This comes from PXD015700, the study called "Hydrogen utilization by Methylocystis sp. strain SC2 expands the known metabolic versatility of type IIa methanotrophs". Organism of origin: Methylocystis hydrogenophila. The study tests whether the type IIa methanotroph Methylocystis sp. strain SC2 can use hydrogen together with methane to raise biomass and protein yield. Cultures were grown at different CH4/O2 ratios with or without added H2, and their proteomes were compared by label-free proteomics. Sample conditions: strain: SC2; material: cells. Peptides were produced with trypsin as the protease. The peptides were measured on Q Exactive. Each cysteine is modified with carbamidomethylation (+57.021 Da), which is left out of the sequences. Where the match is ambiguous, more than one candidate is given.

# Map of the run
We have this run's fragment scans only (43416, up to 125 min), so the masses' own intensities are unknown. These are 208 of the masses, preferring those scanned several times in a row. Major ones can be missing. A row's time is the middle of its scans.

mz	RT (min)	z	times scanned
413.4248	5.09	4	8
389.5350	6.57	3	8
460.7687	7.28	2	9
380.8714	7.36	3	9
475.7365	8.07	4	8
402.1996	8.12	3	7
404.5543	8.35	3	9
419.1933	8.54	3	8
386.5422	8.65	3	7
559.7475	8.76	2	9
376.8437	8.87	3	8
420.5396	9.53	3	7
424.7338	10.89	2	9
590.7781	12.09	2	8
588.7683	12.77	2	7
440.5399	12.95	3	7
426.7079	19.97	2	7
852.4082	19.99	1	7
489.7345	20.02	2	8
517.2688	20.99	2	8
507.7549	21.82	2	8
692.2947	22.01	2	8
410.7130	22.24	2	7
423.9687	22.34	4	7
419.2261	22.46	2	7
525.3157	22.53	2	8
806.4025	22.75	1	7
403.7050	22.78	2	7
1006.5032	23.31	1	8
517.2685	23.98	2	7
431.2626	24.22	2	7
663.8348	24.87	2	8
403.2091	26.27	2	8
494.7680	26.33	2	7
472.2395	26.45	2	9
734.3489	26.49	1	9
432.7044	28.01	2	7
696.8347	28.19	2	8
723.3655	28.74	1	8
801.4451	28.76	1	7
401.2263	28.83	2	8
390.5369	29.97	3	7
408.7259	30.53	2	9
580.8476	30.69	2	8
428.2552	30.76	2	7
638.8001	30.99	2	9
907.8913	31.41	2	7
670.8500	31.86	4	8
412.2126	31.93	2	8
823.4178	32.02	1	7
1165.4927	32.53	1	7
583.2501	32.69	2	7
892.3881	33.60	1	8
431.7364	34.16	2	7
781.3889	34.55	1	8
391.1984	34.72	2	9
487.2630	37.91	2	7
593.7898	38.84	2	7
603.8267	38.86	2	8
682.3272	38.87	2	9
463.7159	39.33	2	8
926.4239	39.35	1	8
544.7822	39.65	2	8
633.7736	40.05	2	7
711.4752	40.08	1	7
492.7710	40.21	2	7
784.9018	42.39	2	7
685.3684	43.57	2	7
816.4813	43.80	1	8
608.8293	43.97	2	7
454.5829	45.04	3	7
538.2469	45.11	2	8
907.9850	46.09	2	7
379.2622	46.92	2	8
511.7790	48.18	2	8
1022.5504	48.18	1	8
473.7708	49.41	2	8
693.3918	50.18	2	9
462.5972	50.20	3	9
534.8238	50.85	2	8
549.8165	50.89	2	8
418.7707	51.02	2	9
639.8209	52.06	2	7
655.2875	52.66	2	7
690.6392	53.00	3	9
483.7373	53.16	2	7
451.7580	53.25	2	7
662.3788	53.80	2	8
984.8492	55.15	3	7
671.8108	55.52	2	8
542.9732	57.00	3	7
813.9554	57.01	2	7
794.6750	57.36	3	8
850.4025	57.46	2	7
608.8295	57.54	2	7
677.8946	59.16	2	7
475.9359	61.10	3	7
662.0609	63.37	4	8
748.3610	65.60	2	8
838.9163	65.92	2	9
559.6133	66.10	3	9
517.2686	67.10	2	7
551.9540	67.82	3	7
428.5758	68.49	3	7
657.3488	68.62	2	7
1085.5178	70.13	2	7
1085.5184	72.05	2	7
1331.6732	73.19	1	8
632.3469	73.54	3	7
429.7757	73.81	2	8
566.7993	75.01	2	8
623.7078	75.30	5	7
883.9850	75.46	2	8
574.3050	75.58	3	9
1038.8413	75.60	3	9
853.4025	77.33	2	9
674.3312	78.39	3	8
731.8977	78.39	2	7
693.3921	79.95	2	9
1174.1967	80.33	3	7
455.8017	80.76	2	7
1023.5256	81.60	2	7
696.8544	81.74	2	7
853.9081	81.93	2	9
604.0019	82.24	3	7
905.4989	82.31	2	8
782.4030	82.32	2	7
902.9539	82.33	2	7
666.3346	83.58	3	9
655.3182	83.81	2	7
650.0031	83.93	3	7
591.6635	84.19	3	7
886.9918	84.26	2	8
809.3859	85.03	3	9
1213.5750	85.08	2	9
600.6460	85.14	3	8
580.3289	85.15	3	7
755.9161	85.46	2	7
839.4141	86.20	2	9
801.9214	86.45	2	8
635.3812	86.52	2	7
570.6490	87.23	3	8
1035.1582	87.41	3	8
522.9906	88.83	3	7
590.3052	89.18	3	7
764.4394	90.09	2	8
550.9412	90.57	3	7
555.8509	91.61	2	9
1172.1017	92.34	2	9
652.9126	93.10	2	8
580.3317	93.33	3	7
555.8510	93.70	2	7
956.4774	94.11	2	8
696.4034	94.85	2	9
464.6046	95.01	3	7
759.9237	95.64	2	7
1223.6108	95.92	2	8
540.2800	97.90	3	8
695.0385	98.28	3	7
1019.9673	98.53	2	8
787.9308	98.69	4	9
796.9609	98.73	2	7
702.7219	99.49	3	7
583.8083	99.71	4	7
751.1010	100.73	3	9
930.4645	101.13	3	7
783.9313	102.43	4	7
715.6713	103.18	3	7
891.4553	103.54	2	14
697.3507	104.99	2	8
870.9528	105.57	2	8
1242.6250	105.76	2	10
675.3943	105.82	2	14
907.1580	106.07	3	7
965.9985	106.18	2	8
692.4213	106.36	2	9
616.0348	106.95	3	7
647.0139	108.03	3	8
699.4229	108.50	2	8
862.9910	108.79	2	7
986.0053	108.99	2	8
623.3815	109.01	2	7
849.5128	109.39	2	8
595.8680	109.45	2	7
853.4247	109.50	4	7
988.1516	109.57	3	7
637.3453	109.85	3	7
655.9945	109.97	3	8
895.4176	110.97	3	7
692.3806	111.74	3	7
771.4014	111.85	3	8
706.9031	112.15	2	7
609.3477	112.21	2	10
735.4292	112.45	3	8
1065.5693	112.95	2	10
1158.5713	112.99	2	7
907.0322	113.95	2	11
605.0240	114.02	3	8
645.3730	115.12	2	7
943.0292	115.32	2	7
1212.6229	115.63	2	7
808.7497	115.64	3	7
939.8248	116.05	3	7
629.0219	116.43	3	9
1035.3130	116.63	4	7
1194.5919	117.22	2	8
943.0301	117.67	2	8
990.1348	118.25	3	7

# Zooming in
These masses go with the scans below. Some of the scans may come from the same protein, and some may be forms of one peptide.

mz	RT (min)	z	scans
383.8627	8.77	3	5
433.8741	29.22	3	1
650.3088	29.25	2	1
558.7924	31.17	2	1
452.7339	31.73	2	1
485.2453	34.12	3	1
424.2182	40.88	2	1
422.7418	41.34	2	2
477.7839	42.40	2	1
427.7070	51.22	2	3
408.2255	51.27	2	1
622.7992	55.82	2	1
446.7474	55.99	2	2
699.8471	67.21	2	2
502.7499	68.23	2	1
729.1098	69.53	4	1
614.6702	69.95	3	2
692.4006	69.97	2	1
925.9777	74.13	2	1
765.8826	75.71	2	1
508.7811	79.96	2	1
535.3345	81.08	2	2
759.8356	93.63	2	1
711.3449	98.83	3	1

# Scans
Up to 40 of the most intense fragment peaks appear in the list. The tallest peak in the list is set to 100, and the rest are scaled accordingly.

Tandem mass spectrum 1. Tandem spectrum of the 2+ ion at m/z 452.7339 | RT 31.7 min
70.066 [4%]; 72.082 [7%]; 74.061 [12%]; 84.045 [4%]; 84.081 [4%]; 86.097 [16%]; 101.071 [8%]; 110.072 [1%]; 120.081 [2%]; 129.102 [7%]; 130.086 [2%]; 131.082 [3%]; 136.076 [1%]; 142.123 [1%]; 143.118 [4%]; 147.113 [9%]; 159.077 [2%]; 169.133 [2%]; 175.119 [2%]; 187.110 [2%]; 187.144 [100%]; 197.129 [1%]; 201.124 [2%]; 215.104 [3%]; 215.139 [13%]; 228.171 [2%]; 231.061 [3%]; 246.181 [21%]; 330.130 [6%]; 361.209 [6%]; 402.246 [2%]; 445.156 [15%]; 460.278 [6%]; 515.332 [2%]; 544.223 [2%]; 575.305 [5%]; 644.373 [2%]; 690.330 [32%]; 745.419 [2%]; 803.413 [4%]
Marked peaks: 147.113 [y1 +K], 246.181 [y2 +V], 361.209 [y3 +D], 460.278 [y4 +V], 575.305 [y5 +D], 690.330 [y6 +D], 803.413 [y7 +L], 215.139 [b2 +TL], 129.102 [y1-H2O], 130.086 [y1-NH3], 228.171 [y2-H2O], 197.129 [b2-H2O], 74.061 [a1], 187.144 [a2], 215.104 [internal DV], 231.061 [internal DD], 330.130 [internal DDV], 445.156 [internal DDVD], 72.082 [Imm-V], 84.081 [Imm-K-NH3], 86.097 [Imm-L/I]
Assignment: TLDDVDVK
Estimated probability: 0.99
From: Phosphoglycerate kinase (pgk, A0A3G8M6X9, Methylocystis rosea)

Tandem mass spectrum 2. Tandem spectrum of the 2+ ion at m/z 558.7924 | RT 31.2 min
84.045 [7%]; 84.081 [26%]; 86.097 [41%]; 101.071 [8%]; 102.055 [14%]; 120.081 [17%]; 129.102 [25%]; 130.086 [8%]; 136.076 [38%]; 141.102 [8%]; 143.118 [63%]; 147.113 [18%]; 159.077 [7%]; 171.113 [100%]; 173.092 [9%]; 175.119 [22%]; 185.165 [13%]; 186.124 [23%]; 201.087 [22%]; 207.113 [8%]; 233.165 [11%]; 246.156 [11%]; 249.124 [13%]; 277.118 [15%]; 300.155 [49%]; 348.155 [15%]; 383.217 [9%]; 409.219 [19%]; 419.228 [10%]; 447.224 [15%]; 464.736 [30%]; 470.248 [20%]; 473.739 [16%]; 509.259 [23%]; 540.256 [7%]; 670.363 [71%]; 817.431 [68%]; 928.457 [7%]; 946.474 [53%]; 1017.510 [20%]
Marked peaks: 175.119 [y1 +R], 246.156 [y2 +A], 383.217 [y3 +H], 470.248 [y4 +S], 670.363 [y6 +IS], 817.431 [y7 +F], 409.219 [y7++], 946.474 [y8 +E], 473.739 [y8++], 1017.510 [y9 +A], 509.259 [y9++], 171.113 [b2 +VA], 300.155 [b3 +E], 447.224 [b4 +F], 540.256 [y5-NH3], 928.457 [y8-H2O], 464.736 [y8-H2O++], 143.118 [a2], 419.228 [a4], 173.092 [internal AE-CO], 201.087 [internal AE], 249.124 [internal EF-CO], 277.118 [internal EF], 348.155 [internal AEF], 84.045 [Imm-E-H2O], 86.097 [Imm-L/I], 102.055 [Imm-E], 120.081 [Imm-F]
Assignment: VAEFISSHAR
Estimated probability: 0.99
From: Threonine synthase (EHO51_02955, A0A3G8M4B8, Methylocystis rosea)

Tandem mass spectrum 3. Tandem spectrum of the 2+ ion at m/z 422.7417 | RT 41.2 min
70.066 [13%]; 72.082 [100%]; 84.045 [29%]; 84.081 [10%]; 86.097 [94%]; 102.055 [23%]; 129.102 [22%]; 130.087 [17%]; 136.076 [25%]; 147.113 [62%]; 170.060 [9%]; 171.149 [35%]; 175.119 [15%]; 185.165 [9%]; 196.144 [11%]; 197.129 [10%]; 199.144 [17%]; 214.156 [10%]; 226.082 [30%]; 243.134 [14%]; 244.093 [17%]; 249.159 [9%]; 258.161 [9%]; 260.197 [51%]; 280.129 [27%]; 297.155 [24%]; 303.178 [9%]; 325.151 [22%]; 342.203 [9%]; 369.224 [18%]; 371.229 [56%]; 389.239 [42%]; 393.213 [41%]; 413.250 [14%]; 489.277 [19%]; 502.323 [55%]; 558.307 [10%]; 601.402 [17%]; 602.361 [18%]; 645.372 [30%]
Marked peaks: 147.113 [y1 +K], 260.197 [y2 +I], 389.239 [y3 +E], 502.323 [y4 +I], 244.093 [b2 +EN], 129.102 [y1-H2O], 130.087 [y1-NH3], 371.229 [y3-H2O], 226.082 [b2-H2O], 325.151 [b3-H2O], 102.055 [a1], 243.134 [internal IE], 342.203 [internal VIE], 72.082 [Imm-V], 84.045 [Imm-E-H2O], 84.081 [Imm-K-NH3], 86.097 [Imm-L/I]
Assignment: ENVIEIK
Estimated probability: 0.99
From: NADH-quinone oxidoreductase subunit J (EHO51_00570, A0A3G8M0D1, Methylocystis rosea)

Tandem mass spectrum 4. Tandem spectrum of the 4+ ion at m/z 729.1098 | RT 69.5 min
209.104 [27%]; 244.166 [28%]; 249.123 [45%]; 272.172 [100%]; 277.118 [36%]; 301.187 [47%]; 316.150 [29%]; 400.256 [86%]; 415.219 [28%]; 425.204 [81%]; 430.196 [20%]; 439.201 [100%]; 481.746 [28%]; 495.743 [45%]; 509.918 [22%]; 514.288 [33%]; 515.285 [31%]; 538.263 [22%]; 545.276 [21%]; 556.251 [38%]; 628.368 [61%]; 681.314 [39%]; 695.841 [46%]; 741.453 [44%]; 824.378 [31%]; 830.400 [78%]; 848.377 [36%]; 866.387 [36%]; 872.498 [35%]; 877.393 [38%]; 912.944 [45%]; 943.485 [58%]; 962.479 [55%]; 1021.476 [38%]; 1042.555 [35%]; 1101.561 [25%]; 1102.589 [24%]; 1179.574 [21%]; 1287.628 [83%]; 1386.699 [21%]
Marked peaks: 244.166 [y2 +PK], 301.187 [y3 +G], 400.256 [y4 +V], 515.285 [y5 +D], 628.368 [y6 +L], 741.453 [y7 +I], 872.498 [y8 +M], 1101.561 [y10 +ND], 1287.628 [y12 +GE], 1386.699 [y13 +V], 912.944 [y17++], 962.479 [y18++ +V], 277.118 [b2 +FE], 556.251 [b5 +AHA], 877.393 [b8 +PSH], 439.201 [b8++], 495.743 [b9++ +I], 545.276 [b10++ +V], 695.841 [b13++ +SVD], 509.918 [b14+++ +H], 1021.476 [b19++], 681.314 [b19+++], 430.196 [b8-H2O++], 249.123 [a2], 209.104 [internal AH]
Assignment: FEAHAPSHIVSVDHVGENDMILDVGPK
Estimated probability: 0.99
From: Phosphoglycerate kinase (pgk, A0A3G8M6X9, Methylocystis rosea)

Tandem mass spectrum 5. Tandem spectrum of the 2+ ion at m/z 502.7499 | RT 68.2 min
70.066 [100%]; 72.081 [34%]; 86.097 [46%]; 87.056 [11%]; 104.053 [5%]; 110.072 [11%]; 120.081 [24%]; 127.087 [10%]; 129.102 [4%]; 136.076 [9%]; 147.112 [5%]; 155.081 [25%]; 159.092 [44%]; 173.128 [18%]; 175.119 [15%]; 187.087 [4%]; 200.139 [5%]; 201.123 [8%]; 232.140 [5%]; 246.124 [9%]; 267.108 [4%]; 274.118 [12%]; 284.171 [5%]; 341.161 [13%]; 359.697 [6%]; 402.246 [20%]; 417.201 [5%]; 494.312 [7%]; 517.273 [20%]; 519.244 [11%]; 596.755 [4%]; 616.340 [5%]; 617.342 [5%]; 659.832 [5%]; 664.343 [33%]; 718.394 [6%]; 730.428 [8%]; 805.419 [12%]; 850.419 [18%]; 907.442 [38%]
Marked peaks: 175.119 [y1 +R], 232.140 [y2 +G], 402.246 [y4 +AV], 517.273 [y5 +D], 664.343 [y6 +F], 850.419 [y7 +W], 907.442 [y8 +G], 155.081 [b2 +PG], 341.161 [b3 +W], 417.201 [y7-NH3++], 127.087 [a2], 70.066 [Imm-P], 72.081 [Imm-V], 120.081 [Imm-F], 159.092 [Imm-W]
Assignment: PGWFDAVGR
Estimated probability: 0.99
From: FAD-dependent oxidoreductase (F7D13_05390, A0ABX6EFY3, Methylocystis rosea)

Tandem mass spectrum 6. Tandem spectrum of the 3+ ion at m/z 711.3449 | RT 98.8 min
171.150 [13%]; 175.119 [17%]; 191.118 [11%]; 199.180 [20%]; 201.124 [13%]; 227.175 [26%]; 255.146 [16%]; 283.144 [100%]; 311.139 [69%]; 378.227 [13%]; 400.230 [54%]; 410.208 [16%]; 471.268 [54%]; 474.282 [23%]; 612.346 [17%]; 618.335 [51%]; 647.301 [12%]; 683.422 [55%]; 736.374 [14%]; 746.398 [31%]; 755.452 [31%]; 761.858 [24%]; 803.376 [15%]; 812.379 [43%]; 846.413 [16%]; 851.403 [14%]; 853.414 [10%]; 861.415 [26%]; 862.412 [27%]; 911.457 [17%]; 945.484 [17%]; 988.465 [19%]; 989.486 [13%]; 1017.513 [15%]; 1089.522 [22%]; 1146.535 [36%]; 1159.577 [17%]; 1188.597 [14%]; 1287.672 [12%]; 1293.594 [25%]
Marked peaks: 175.119 [y1 +R], 474.282 [y3 +WI], 736.374 [y5 +FD], 851.403 [y6 +D], 988.465 [y7 +H], 1089.522 [y8 +T], 1146.535 [y9 +G], 1293.594 [y10 +F], 647.301 [y10++], 761.858 [y13++ +GTA], 812.379 [y14++ +T], 911.457 [y16++ +VV], 311.139 [b2 +FY], 410.208 [b3 +V], 803.376 [y14-H2O++], 853.414 [y15-NH3++], 283.144 [a2], 201.124 [internal VT]
Assignment: FYVVTGTAFGTHDFDWIR
Estimated probability: 0.99
From: FAD-dependent oxidoreductase (F7D13_05390, A0ABX6EFY3, Methylocystis rosea)
Apparently also in the isolation window: VGFEYLHVVDLDGAFAGAPR (3+), giving 400.230 [y4], 471.268 [y5], 618.335 [y6], 746.398 [y8], 846.413 [b7], 945.484 [b8], 1159.577 [b10], 1188.597 [y12], 1287.672 [y13]

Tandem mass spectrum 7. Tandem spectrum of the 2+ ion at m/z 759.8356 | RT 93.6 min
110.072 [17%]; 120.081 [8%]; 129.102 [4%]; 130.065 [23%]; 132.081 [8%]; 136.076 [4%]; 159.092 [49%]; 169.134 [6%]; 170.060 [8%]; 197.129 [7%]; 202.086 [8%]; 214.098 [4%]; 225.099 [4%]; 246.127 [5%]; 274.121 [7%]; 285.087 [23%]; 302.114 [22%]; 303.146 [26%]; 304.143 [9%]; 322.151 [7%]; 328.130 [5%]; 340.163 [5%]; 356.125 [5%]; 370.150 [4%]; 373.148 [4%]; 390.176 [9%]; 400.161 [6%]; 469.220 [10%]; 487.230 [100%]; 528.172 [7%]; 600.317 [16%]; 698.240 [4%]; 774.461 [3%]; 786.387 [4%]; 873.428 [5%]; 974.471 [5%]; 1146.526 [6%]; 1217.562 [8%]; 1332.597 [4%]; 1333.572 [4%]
Marked peaks: none made
Assignment: none found

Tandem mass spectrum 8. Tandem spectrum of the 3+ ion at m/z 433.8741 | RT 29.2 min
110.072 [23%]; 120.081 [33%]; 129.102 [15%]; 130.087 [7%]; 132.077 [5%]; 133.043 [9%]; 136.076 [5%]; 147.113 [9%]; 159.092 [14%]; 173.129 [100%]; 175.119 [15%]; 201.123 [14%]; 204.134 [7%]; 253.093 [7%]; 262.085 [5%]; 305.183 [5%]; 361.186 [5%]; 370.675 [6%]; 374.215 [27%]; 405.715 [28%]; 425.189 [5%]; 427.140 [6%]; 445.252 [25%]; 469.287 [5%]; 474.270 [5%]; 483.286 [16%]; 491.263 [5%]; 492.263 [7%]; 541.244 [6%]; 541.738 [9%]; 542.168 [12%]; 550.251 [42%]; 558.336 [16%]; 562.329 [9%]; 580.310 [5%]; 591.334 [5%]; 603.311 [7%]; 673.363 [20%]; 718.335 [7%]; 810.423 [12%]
Marked peaks: 175.119 [y1 +R], 374.215 [y4 +GAA], 445.252 [y5 +A], 558.336 [y6 +L], 673.363 [y7 +D], 810.423 [y8 +H], 405.715 [y8++], 550.251 [y10++ +CE], 201.123 [b2 +SL], 541.244 [y10-H2O++], 541.738 [y10-NH3++], 173.129 [a2], 253.093 [internal HD], 427.140 [internal CEH], 542.168 [internal CEHD], 110.072 [Imm-H], 133.043 [Imm-C(cam)]
Assignment: SLCEHDLAGAAR
Estimated probability: 0.99
From: Phosphoglycerate kinase (pgk, A0A3G8M6X9, Methylocystis rosea)

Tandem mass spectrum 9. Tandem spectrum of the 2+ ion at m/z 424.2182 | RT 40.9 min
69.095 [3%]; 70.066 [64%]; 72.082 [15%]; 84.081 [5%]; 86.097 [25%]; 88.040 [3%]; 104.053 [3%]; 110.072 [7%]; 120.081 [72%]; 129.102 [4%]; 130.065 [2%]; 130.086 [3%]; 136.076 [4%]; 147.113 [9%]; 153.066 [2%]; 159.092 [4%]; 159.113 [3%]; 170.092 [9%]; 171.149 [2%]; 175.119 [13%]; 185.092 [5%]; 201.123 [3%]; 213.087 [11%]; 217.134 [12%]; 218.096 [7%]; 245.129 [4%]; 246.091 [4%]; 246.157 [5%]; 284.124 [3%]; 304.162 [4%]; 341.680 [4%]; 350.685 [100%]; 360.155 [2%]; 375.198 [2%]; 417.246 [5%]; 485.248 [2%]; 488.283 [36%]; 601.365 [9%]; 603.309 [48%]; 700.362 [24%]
Marked peaks: 175.119 [y1 +R], 304.162 [y2 +E], 417.246 [y3 +I], 488.283 [y4 +A], 603.309 [y5 +D], 700.362 [y6 +P], 350.685 [y6++], 245.129 [b2 +FP], 360.155 [b3 +D], 341.680 [y6-H2O++], 217.134 [a2], 185.092 [internal PD-CO], 213.087 [internal PD], 284.124 [internal PDA], 70.066 [Imm-P], 86.097 [Imm-L/I], 88.040 [Imm-D], 120.081 [Imm-F]
Assignment: FPDAIER
Estimated probability: 0.99
From: Threonine synthase (EHO51_02955, A0A3G8M4B8, Methylocystis rosea)

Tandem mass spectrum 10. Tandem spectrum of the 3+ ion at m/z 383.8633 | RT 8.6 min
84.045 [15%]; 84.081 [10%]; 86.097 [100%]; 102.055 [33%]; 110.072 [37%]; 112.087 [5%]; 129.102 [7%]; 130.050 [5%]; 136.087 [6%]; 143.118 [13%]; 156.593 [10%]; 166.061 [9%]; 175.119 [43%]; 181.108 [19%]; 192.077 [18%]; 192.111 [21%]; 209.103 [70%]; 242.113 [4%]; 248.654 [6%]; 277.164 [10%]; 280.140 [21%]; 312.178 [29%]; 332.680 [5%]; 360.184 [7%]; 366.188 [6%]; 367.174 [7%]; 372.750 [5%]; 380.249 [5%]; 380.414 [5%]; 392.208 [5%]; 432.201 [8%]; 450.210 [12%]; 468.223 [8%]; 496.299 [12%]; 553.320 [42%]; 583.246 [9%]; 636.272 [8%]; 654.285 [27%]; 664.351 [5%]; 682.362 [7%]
Marked peaks: 175.119 [y1 +R], 312.178 [y2 +H], 156.593 [y2++], 192.111 [y3++ +A], 496.299 [y4 +I], 248.654 [y4++], 553.320 [y5 +G], 277.164 [y5++], 682.362 [y6 +E], 392.208 [y7++ +T], 360.184 [y10+++ +HAS], 209.103 [b2 +AH], 280.140 [b3 +A], 367.174 [b4 +S], 468.223 [b5 +T], 654.285 [b7 +EG], 366.188 [y3-NH3], 664.351 [y6-H2O], 332.680 [y6-H2O++], 450.210 [b5-H2O], 636.272 [b7-H2O], 181.108 [a2], 84.045 [Imm-E-H2O], 86.097 [Imm-L/I], 102.055 [Imm-E], 110.072 [Imm-H], 112.087 [Imm-R-NH3]
Assignment: AHASTEGIAHR
Estimated probability: 0.99
From: Phosphoglycerate kinase (pgk, A0A3G8M6X9, Methylocystis rosea)

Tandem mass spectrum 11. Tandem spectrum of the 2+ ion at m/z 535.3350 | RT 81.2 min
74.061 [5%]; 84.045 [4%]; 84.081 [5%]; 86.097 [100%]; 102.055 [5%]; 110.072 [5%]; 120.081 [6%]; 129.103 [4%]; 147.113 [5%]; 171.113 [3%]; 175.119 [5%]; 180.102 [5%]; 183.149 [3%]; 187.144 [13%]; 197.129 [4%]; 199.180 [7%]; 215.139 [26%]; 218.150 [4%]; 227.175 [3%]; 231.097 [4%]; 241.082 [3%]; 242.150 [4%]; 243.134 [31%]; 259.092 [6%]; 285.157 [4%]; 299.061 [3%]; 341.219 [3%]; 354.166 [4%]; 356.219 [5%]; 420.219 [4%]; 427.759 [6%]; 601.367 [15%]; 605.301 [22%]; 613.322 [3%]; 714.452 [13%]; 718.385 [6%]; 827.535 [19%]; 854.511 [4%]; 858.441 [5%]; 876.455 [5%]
Marked peaks: 147.113 [y1 +K], 218.150 [y2 +A], 601.367 [y6], 714.452 [y7 +L], 827.535 [y8 +L], 243.134 [b2 +LE], 356.219 [b3 +L], 129.103 [y1-H2O], 215.139 [a2], 171.113 [internal LG], 199.180 [internal LL-CO], 227.175 [internal LL], 285.157 [internal LGN], 84.045 [Imm-E-H2O], 84.081 [Imm-K-NH3], 86.097 [Imm-L/I], 102.055 [Imm-E]
Assignment: LELLGNLVAK
Estimated probability: 0.99
From: Phosphoglycerate kinase (pgk, A0A3G8M6X9, Methylocystis rosea)

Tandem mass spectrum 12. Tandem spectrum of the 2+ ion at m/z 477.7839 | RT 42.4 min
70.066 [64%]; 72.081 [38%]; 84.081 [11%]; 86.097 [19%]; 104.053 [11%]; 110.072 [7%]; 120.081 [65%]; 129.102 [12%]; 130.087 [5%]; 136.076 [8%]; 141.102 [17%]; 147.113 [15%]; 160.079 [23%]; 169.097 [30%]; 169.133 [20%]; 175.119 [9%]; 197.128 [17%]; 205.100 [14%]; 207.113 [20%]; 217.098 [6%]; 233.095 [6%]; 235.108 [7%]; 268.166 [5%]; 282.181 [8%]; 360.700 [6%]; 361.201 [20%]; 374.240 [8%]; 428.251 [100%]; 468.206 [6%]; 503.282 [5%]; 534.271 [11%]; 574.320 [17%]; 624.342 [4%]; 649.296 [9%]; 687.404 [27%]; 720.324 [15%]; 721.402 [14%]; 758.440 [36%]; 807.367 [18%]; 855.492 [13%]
Marked peaks: 147.113 [y1 +K], 374.240 [y4 +AGV], 503.282 [y5 +E], 574.320 [y6 +A], 687.404 [y7 +L], 758.440 [y8 +A], 855.492 [y9 +P], 428.251 [y9++], 197.128 [b2 +VP], 268.166 [b3 +A], 129.102 [y1-H2O], 130.087 [y1-NH3], 169.133 [a2], 141.102 [internal PA-CO], 169.097 [internal PA], 282.181 [internal PAL], 70.066 [Imm-P], 72.081 [Imm-V], 84.081 [Imm-K-NH3], 86.097 [Imm-L/I]
Assignment: VPALAEAGVK
Estimated probability: 0.99
From: FAD-dependent oxidoreductase (F7D13_05390, A0ABX6EFY3, Methylocystis rosea)

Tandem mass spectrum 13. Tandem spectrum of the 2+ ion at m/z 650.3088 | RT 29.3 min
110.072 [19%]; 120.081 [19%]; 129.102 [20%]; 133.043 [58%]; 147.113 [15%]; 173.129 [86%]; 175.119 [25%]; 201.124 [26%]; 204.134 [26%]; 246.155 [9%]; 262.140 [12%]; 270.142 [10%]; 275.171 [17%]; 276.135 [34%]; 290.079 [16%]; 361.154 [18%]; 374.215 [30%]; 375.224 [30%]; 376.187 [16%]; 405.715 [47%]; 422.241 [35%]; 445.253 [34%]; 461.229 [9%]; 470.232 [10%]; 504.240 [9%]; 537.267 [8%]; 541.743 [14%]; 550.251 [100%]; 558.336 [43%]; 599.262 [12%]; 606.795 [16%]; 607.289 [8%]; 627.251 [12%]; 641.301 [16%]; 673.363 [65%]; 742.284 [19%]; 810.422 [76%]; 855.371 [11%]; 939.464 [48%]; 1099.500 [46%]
Same neutral mass as scan 8, in a different charge state and at about the same time. The peaks in common include that scan's y1, y4, y5, y6, y7, y8, y8++ and y10++.
Marked peaks: 175.119 [y1 +R], 246.155 [y2 +A], 374.215 [y4 +GA], 445.253 [y5 +A], 558.336 [y6 +L], 673.363 [y7 +D], 810.422 [y8 +H], 405.715 [y8++], 939.464 [y9 +E], 470.232 [y9++], 1099.500 [y10 +C], 550.251 [y10++], 606.795 [y11++ +L], 201.124 [b2 +SL], 361.154 [b3 +C], 627.251 [b5 +EH], 742.284 [b6 +D], 855.371 [b7 +L], 461.229 [y9-H2O++], 541.743 [y10-NH3++], 173.129 [a2], 599.262 [a5], 641.301 [p-H2O++], 290.079 [internal CE], 110.072 [Imm-H], 133.043 [Imm-C(cam)]
Assignment: SLCEHDLAGAAR
Estimated probability: 0.99
From: Phosphoglycerate kinase (pgk, A0A3G8M6X9, Methylocystis rosea)

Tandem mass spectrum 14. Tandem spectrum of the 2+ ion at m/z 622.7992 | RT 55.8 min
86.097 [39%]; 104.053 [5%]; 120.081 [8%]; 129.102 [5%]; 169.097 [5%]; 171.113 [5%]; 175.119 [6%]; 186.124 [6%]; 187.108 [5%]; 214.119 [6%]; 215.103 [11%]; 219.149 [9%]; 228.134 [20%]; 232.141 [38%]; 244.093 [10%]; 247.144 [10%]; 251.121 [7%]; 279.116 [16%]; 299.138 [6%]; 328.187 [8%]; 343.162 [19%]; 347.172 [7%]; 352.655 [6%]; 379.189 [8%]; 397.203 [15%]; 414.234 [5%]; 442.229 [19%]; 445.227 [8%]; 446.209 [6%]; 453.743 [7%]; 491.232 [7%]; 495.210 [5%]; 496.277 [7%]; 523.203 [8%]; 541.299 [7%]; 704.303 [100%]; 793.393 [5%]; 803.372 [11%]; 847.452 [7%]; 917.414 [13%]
Marked peaks: 175.119 [y1 +R], 232.141 [y2 +G], 704.303 [y6], 352.655 [y6++], 803.372 [y7 +V], 917.414 [y8 +N], 215.103 [b2 +VD], 328.187 [b3 +L], 442.229 [b4 +N], 541.299 [b5 +V], 187.108 [a2], 414.234 [a4], 186.124 [internal NV-CO], 214.119 [internal NV], 228.134 [internal LN], 343.162 [internal DLN], 86.097 [Imm-L/I], 104.053 [Imm-M]
Assignment: VDLNVPMEDGR
Estimated probability: 0.99
From: Phosphoglycerate kinase (pgk, A0A3G8M6X9, Methylocystis rosea)

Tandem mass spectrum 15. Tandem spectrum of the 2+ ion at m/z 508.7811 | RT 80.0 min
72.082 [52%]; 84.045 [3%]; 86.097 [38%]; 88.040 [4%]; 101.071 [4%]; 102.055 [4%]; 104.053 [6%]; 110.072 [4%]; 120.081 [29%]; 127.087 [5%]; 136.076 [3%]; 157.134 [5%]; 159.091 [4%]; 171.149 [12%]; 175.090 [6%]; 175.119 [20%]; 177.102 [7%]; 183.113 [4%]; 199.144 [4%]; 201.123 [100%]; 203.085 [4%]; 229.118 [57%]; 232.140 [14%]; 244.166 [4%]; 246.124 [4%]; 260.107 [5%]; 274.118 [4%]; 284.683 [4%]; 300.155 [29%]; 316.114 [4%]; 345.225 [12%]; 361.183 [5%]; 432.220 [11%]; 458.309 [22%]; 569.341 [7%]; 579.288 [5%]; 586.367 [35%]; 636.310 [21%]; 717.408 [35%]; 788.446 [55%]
Marked peaks: 175.119 [y1 +R], 232.140 [y2 +G], 345.225 [y3 +L], 458.309 [y4 +L], 586.367 [y5 +Q], 717.408 [y6 +M], 788.446 [y7 +A], 229.118 [b2 +DL], 300.155 [b3 +A], 569.341 [y5-NH3], 88.040 [a1], 201.123 [a2], 175.090 [internal AM-CO], 203.085 [internal AM], 260.107 [internal MQ], 84.045 [Imm-Q-NH3], 86.097 [Imm-L/I], 101.071 [Imm-Q], 104.053 [Imm-M]
Assignment: DLAMQLLGR
Estimated probability: 0.99
From: Threonine synthase (EHO51_02955, A0A3G8M4B8, Methylocystis rosea)

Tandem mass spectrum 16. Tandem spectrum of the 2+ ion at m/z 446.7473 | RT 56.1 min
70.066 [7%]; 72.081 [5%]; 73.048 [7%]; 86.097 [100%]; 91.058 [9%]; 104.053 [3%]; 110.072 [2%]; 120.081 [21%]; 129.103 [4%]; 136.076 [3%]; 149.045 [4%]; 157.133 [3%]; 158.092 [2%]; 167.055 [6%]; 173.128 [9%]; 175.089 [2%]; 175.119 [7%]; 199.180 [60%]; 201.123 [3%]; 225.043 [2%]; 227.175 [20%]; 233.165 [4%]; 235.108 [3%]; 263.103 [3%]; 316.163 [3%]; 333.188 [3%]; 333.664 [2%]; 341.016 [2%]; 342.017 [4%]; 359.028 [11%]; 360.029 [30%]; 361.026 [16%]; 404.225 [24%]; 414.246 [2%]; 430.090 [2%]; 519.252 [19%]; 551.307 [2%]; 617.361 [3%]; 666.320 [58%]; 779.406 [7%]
Marked peaks: 175.119 [y1 +R], 333.188 [y3 +TG], 404.225 [y4 +A], 519.252 [y5 +D], 666.320 [y6 +F], 333.664 [y6++], 779.406 [y7 +L], 227.175 [b2 +LL], 158.092 [y1-NH3], 316.163 [y3-NH3], 199.180 [a2], 235.108 [internal FD-CO], 263.103 [internal FD], 86.097 [Imm-L/I], 120.081 [Imm-F]
Assignment: LLFDATGR
Estimated probability: 0.99
From: a variant or close relative of Threonine synthase (EHO51_02955, A0A3G8M4B8, Methylocystis rosea)

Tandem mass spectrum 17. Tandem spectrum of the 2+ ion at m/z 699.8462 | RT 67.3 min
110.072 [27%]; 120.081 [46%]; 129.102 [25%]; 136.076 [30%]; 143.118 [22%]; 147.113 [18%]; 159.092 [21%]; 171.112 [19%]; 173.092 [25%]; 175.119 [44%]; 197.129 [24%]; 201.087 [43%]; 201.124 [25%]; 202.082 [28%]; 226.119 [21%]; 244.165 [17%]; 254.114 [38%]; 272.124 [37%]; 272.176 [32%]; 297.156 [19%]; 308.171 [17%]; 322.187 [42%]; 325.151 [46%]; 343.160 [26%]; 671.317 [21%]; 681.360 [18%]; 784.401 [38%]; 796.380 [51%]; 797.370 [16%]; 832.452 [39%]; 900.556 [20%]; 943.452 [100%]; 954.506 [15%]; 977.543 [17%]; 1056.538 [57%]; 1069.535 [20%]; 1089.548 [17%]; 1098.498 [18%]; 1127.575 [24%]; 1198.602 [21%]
Marked peaks: 147.113 [y1 +K], 681.360 [y6], 796.380 [y7 +D], 943.452 [y8 +F], 1056.538 [y9 +L], 1127.575 [y10 +A], 1198.602 [y11 +A], 201.087 [b2 +EA], 272.124 [b3 +A], 343.160 [b4 +A], 129.102 [y1-H2O], 201.124 [y2-NH3], 254.114 [b3-H2O], 325.151 [b4-H2O], 173.092 [a2], 120.081 [Imm-F]
Assignment: EAAALFDQTSFAK
Estimated probability: 0.99
From: FAD-dependent oxidoreductase (F7D13_05390, A0ABX6EFY3, Methylocystis rosea)

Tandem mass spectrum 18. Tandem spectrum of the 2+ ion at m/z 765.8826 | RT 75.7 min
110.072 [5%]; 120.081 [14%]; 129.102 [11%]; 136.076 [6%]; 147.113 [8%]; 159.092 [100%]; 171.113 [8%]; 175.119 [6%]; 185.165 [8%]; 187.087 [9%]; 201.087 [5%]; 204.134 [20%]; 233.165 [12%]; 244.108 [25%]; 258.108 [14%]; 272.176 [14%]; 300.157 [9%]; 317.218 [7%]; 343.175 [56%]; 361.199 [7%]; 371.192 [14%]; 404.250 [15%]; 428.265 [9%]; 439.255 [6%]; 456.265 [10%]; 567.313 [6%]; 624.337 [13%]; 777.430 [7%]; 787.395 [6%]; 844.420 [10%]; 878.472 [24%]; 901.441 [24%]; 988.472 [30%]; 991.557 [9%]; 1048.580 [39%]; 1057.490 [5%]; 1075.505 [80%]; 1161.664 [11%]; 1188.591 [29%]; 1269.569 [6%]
Marked peaks: 147.113 [y1 +K], 204.134 [y2 +G], 317.218 [y3 +I], 404.250 [y4 +S], 567.313 [y5 +Y], 624.337 [y6 +G], 787.395 [y7 +Y], 844.420 [y8 +G], 901.441 [y9 +G], 988.472 [y10 +S], 1075.505 [y11 +S], 1188.591 [y12 +L], 343.175 [b3 +VGW], 456.265 [b4 +L], 1057.490 [y11-H2O], 129.102 [a2], 428.265 [a4], 171.113 [internal IG], 244.108 [internal GW], 136.076 [Imm-Y], 159.092 [Imm-W]
Assignment: VGWLSSGGYGYSIGK
Estimated probability: 0.99
From: FAD-dependent oxidoreductase (F7D13_05390, A0ABX6EFY3, Methylocystis rosea)

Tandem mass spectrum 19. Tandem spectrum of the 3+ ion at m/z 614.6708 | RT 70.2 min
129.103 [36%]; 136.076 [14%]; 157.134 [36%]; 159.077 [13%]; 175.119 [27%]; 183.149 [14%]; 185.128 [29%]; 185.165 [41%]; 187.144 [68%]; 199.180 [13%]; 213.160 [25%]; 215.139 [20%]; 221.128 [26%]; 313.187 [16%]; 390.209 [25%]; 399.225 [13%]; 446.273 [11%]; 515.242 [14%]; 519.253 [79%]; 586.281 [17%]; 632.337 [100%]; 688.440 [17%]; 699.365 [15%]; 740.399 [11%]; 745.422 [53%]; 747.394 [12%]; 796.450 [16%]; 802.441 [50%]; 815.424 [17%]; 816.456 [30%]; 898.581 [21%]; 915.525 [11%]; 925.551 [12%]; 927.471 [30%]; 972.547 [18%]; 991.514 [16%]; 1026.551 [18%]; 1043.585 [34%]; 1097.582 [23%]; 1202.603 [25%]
Marked peaks: 175.119 [y1 +R], 390.209 [y3 +NT], 519.253 [y4 +E], 632.337 [y5 +L], 745.422 [y6 +L], 816.456 [y7 +A], 915.525 [y8 +V], 815.424 [y15++], 213.160 [b2 +IV], 927.471 [b9], 1026.551 [b10 +V], 1097.582 [b11 +A], 185.165 [a2], 157.134 [internal AL-CO], 185.128 [internal AL]
Assignment: IVDGLKDGEVALLENTR
Estimated probability: 0.99
From: a variant or close relative of Phosphoglycerate kinase (pgk, A0A3G8M6X9, Methylocystis rosea)

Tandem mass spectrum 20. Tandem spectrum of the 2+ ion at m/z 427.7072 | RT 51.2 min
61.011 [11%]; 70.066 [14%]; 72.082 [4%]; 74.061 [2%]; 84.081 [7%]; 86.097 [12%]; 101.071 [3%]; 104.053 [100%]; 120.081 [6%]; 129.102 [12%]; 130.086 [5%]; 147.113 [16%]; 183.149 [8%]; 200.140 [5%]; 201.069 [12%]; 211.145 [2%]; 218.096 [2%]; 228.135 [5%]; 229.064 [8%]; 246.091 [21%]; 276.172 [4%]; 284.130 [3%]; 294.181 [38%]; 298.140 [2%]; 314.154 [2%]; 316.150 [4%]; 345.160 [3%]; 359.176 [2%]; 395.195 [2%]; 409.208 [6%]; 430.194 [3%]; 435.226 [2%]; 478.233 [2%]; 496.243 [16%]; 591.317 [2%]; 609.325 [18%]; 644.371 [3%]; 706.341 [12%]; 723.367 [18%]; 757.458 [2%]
Marked peaks: 147.113 [y1 +K], 609.325 [y5], 723.367 [y6 +N], 246.091 [b2 +MN], 345.160 [b3 +V], 129.102 [y1-H2O], 130.086 [y1-NH3], 591.317 [y5-H2O], 706.341 [y6-NH3], 229.064 [b2-NH3], 218.096 [a2], 72.082 [Imm-V], 84.081 [Imm-K-NH3], 104.053 [Imm-M], 120.081 [Imm-F]
Assignment: MNVSFEK
Estimated probability: 0.60
Could also be: MNVSEFK (0.10); something unlisted (0.30)
The peaks leave doubt about the order of one residue pair.
From: FAD-dependent oxidoreductase (F7D13_12695, A0ABX6ELN0, Methylocystis rosea), if the peptide is right

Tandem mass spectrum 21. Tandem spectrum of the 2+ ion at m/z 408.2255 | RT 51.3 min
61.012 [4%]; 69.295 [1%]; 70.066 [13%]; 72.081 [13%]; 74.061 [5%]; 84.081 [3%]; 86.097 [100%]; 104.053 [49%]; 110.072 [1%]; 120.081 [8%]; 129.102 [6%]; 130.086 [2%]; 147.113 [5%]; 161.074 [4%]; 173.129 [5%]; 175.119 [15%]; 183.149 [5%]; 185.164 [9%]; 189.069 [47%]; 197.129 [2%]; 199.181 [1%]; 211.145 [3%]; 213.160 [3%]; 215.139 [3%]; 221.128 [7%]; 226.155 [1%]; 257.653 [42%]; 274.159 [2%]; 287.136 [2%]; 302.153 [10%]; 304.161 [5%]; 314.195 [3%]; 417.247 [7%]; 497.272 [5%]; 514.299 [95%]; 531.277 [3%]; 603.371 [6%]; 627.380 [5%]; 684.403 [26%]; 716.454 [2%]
Marked peaks: 175.119 [y1 +R], 304.161 [y2 +E], 417.247 [y3 +I], 514.299 [y4 +P], 257.653 [y4++], 627.380 [y5 +L], 314.195 [y5++], 684.403 [y6 +G], 189.069 [b2 +MG], 302.153 [b3 +L], 287.136 [y2-NH3], 497.272 [y4-NH3], 161.074 [a2], 274.159 [a3], 183.149 [internal LP-CO], 211.145 [internal LP], 70.066 [Imm-P], 86.097 [Imm-L/I], 104.053 [Imm-M]
Assignment: MGLPIER
Estimated probability: 0.99
From: Threonine synthase (EHO51_02955, A0A3G8M4B8, Methylocystis rosea)

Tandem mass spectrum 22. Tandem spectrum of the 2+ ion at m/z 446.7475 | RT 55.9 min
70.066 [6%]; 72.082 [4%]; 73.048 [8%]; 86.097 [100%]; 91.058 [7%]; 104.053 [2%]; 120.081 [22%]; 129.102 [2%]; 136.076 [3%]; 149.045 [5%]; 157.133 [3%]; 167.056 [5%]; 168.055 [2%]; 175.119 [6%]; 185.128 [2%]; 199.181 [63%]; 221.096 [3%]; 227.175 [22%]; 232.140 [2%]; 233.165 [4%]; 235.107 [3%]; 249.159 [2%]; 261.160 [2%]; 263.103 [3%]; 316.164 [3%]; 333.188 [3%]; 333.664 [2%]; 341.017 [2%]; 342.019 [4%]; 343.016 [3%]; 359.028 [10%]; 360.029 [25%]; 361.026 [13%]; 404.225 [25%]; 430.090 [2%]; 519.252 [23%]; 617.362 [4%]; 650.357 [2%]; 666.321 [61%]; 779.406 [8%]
The same precursor as scan 16 and at about the same time. The peaks in common include scan 16's b2, y1, y3, y4, y5, y6, y6++ and y7.
Marked peaks: 175.119 [y1 +R], 232.140 [y2 +G], 333.188 [y3 +T], 404.225 [y4 +A], 519.252 [y5 +D], 666.321 [y6 +F], 333.664 [y6++], 779.406 [y7 +L], 227.175 [b2 +LL], 316.164 [y3-NH3], 199.181 [a2], 233.165 [internal LF-CO], 235.107 [internal FD-CO], 261.160 [internal LF], 263.103 [internal FD], 86.097 [Imm-L/I], 120.081 [Imm-F]
Assignment: LLFDATGR
Estimated probability: 0.99
From: a variant or close relative of Threonine synthase (EHO51_02955, A0A3G8M4B8, Methylocystis rosea)

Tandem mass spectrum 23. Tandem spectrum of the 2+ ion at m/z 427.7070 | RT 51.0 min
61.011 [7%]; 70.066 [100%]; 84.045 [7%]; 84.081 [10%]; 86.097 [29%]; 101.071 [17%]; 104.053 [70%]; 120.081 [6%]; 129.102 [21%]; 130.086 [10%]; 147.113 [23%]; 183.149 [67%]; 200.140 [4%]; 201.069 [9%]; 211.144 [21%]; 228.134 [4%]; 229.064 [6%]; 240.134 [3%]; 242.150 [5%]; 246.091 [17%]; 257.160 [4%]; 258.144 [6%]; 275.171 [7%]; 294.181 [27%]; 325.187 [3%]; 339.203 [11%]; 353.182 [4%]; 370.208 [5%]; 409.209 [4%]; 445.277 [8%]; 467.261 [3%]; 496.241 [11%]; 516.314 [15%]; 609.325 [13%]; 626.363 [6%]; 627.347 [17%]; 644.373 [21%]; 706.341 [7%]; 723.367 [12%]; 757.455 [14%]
Marked peaks: 147.113 [y1 +K], 609.325 [y5], 723.367 [y6 +N], 246.091 [b2 +MN], 129.102 [y1-H2O], 130.086 [y1-NH3], 258.144 [y2-H2O], 706.341 [y6-NH3], 353.182 [y6-H2O++], 229.064 [b2-NH3], 84.045 [Imm-E-H2O], 84.081 [Imm-K-NH3], 104.053 [Imm-M], 120.081 [Imm-F]
Assignment: MNVSFEK
Estimated probability: 0.55
Could also be: something unlisted (0.45)
From: FAD-dependent oxidoreductase (F7D13_12695, A0ABX6ELN0, Methylocystis rosea), if the peptide is right

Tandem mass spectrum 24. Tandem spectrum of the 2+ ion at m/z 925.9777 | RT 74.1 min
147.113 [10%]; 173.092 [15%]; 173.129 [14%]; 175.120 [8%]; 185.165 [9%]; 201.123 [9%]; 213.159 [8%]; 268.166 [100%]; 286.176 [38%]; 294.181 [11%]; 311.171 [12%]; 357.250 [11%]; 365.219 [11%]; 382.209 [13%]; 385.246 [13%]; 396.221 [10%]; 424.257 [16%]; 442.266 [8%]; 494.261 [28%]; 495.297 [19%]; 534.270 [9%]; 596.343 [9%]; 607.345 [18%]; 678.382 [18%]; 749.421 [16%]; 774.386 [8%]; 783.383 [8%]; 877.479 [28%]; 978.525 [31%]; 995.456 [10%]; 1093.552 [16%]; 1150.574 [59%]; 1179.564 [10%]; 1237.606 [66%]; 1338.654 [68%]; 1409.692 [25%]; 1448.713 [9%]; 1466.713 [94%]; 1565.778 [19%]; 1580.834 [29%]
Marked peaks: 147.113 [y1 +K], 294.181 [y2 +F], 365.219 [y3 +A], 494.261 [y4 +E], 607.345 [y5 +I], 678.382 [y6 +A], 749.421 [y7 +A], 877.479 [y9 +GA], 978.525 [y10 +T], 1093.552 [y11 +D], 1150.574 [y12 +G], 1237.606 [y13 +S], 1338.654 [y14 +T], 1409.692 [y15 +A], 1466.713 [y16 +G], 1565.778 [y17 +V], 173.092 [b2 +AT], 286.176 [b3 +I], 385.246 [b4 +V], 442.266 [b5 +G], 1448.713 [y16-H2O], 774.386 [y17-H2O++], 268.166 [b3-H2O], 424.257 [b5-H2O], 495.297 [b6-H2O], 596.343 [b7-H2O], 357.250 [a4], 185.165 [internal IV-CO], 213.159 [internal IV]
Assignment: ATIVGATSGDTGAAAIEAFK
Estimated probability: 0.99
From: Threonine synthase (EHO51_02955, A0A3G8M4B8, Methylocystis rosea)

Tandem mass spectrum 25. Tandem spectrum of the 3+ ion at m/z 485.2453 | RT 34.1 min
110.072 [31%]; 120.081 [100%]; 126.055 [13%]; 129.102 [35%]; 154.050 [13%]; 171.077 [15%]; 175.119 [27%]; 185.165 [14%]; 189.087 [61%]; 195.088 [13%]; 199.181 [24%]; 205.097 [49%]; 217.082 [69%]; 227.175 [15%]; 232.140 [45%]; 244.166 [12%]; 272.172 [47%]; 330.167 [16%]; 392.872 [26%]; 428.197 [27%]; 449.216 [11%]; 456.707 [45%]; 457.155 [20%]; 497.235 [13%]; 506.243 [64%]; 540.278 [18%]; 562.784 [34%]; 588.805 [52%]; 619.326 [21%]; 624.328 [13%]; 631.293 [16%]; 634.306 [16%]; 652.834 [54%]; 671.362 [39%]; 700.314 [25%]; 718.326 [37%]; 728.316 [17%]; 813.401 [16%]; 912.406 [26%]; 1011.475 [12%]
Marked peaks: 175.119 [y1 +R], 671.362 [y5], 540.278 [y8++ +HRD], 588.805 [y9++ +P], 392.872 [y9+++], 624.328 [y10++ +A], 652.834 [y11++ +G], 205.097 [b2 +FG], 110.072 [Imm-H], 120.081 [Imm-F]
Assignment: FGAPHRDPNWVR as its M+2 isotope
Estimated probability: 0.90
From: FAD-dependent oxidoreductase (F7D13_05390, A0ABX6EFY3, Methylocystis rosea)

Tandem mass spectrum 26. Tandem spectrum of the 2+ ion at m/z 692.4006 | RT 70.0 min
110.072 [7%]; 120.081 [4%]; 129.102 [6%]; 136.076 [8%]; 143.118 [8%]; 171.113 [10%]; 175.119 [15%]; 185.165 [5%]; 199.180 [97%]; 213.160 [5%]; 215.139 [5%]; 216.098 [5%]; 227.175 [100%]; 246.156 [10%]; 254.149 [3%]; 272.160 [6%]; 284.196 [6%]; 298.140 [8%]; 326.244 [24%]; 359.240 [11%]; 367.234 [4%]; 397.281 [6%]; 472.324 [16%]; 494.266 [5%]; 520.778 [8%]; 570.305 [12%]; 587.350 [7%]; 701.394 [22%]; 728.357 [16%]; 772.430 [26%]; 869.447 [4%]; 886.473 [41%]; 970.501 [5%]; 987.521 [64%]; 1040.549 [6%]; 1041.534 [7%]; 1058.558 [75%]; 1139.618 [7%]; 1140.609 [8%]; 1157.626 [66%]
Marked peaks: 175.119 [y1 +R], 246.156 [y2 +A], 359.240 [y3 +L], 472.324 [y4 +I], 587.350 [y5 +D], 701.394 [y6 +N], 772.430 [y7 +A], 886.473 [y8 +N], 987.521 [y9 +T], 494.266 [y9++], 1058.558 [y10 +A], 1157.626 [y11 +V], 227.175 [b2 +LI], 326.244 [b3 +V], 397.281 [b4 +A], 869.447 [y8-NH3], 970.501 [y9-NH3], 1040.549 [y10-H2O], 1041.534 [y10-NH3], 520.778 [y10-H2O++], 1139.618 [y11-H2O], 1140.609 [y11-NH3], 199.180 [a2], 143.118 [internal VA-CO], 171.113 [internal VA], 185.165 [internal IV-CO], 213.160 [internal IV], 216.098 [internal TN], 254.149 [internal VAT-H2O], 272.160 [internal VAT], 284.196 [internal IVA]
Assignment: LIVATNANDILAR
Estimated probability: 0.99
From: a variant or close relative of Threonine synthase (EHO51_02955, A0A3G8M4B8, Methylocystis rosea)

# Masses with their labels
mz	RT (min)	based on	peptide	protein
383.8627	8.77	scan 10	AHASTEGIAHR	pgk
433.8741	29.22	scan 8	SLCEHDLAGAAR	pgk
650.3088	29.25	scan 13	SLCEHDLAGAAR	pgk
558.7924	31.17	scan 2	VAEFISSHAR	Threonine synthase (A0A3G8M4B8)
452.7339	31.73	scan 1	TLDDVDVK	pgk
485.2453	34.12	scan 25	FGAPHRDPNWVR as its M+2 isotope	FAD-dependent oxidoreductase (A0ABX6EFY3)
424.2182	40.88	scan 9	FPDAIER	Threonine synthase (A0A3G8M4B8)
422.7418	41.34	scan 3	ENVIEIK	NADH-quinone oxidoreductase subunit J (A0A3G8M0D1)
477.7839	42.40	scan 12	VPALAEAGVK	FAD-dependent oxidoreductase (A0ABX6EFY3)
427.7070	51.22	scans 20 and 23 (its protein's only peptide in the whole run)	MNVSFEK (uncertain)	FAD-dependent oxidoreductase (A0ABX6ELN0), if the peptide is right (rests on one peptide)
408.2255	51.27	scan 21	MGLPIER	Threonine synthase (A0A3G8M4B8)
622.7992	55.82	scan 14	VDLNVPMEDGR	pgk
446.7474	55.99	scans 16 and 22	LLFDATGR	a variant or close relative of Threonine synthase (A0A3G8M4B8)
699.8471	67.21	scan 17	EAAALFDQTSFAK	FAD-dependent oxidoreductase (A0ABX6EFY3)
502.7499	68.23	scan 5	PGWFDAVGR	FAD-dependent oxidoreductase (A0ABX6EFY3)
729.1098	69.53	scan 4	FEAHAPSHIVSVDHVGENDMILDVGPK	pgk
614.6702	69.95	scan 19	IVDGLKDGEVALLENTR	a variant or close relative of pgk
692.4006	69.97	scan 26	LIVATNANDILAR	a variant or close relative of Threonine synthase (A0A3G8M4B8)
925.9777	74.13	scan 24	ATIVGATSGDTGAAAIEAFK	Threonine synthase (A0A3G8M4B8)
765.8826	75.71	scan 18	VGWLSSGGYGYSIGK	FAD-dependent oxidoreductase (A0ABX6EFY3)
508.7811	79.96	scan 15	DLAMQLLGR	Threonine synthase (A0A3G8M4B8)
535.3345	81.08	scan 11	LELLGNLVAK	pgk
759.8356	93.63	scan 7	unassigned	-
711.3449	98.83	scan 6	FYVVTGTAFGTHDFDWIR	FAD-dependent oxidoreductase (A0ABX6EFY3)

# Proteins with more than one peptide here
- Scans 1, 4, 8, 10, 11, 13, 14 and 19: 7 peptides of Phosphoglycerate kinase (pgk, A0A3G8M6X9, Methylocystis rosea) or of its close relatives.
- Scans 2, 9, 15, 16, 21, 22, 24 and 26: 7 peptides of Threonine synthase (EHO51_02955, A0A3G8M4B8, Methylocystis rosea) or of its close relatives.
- Scans 5, 6, 12, 17, 18 and 25: 6 peptides of FAD-dependent oxidoreductase (F7D13_05390, A0ABX6EFY3, Methylocystis rosea). These scans cover residues 305-314, 382-393, 465-473, 480-492, 545-562 and 750-764 of its 815 residues.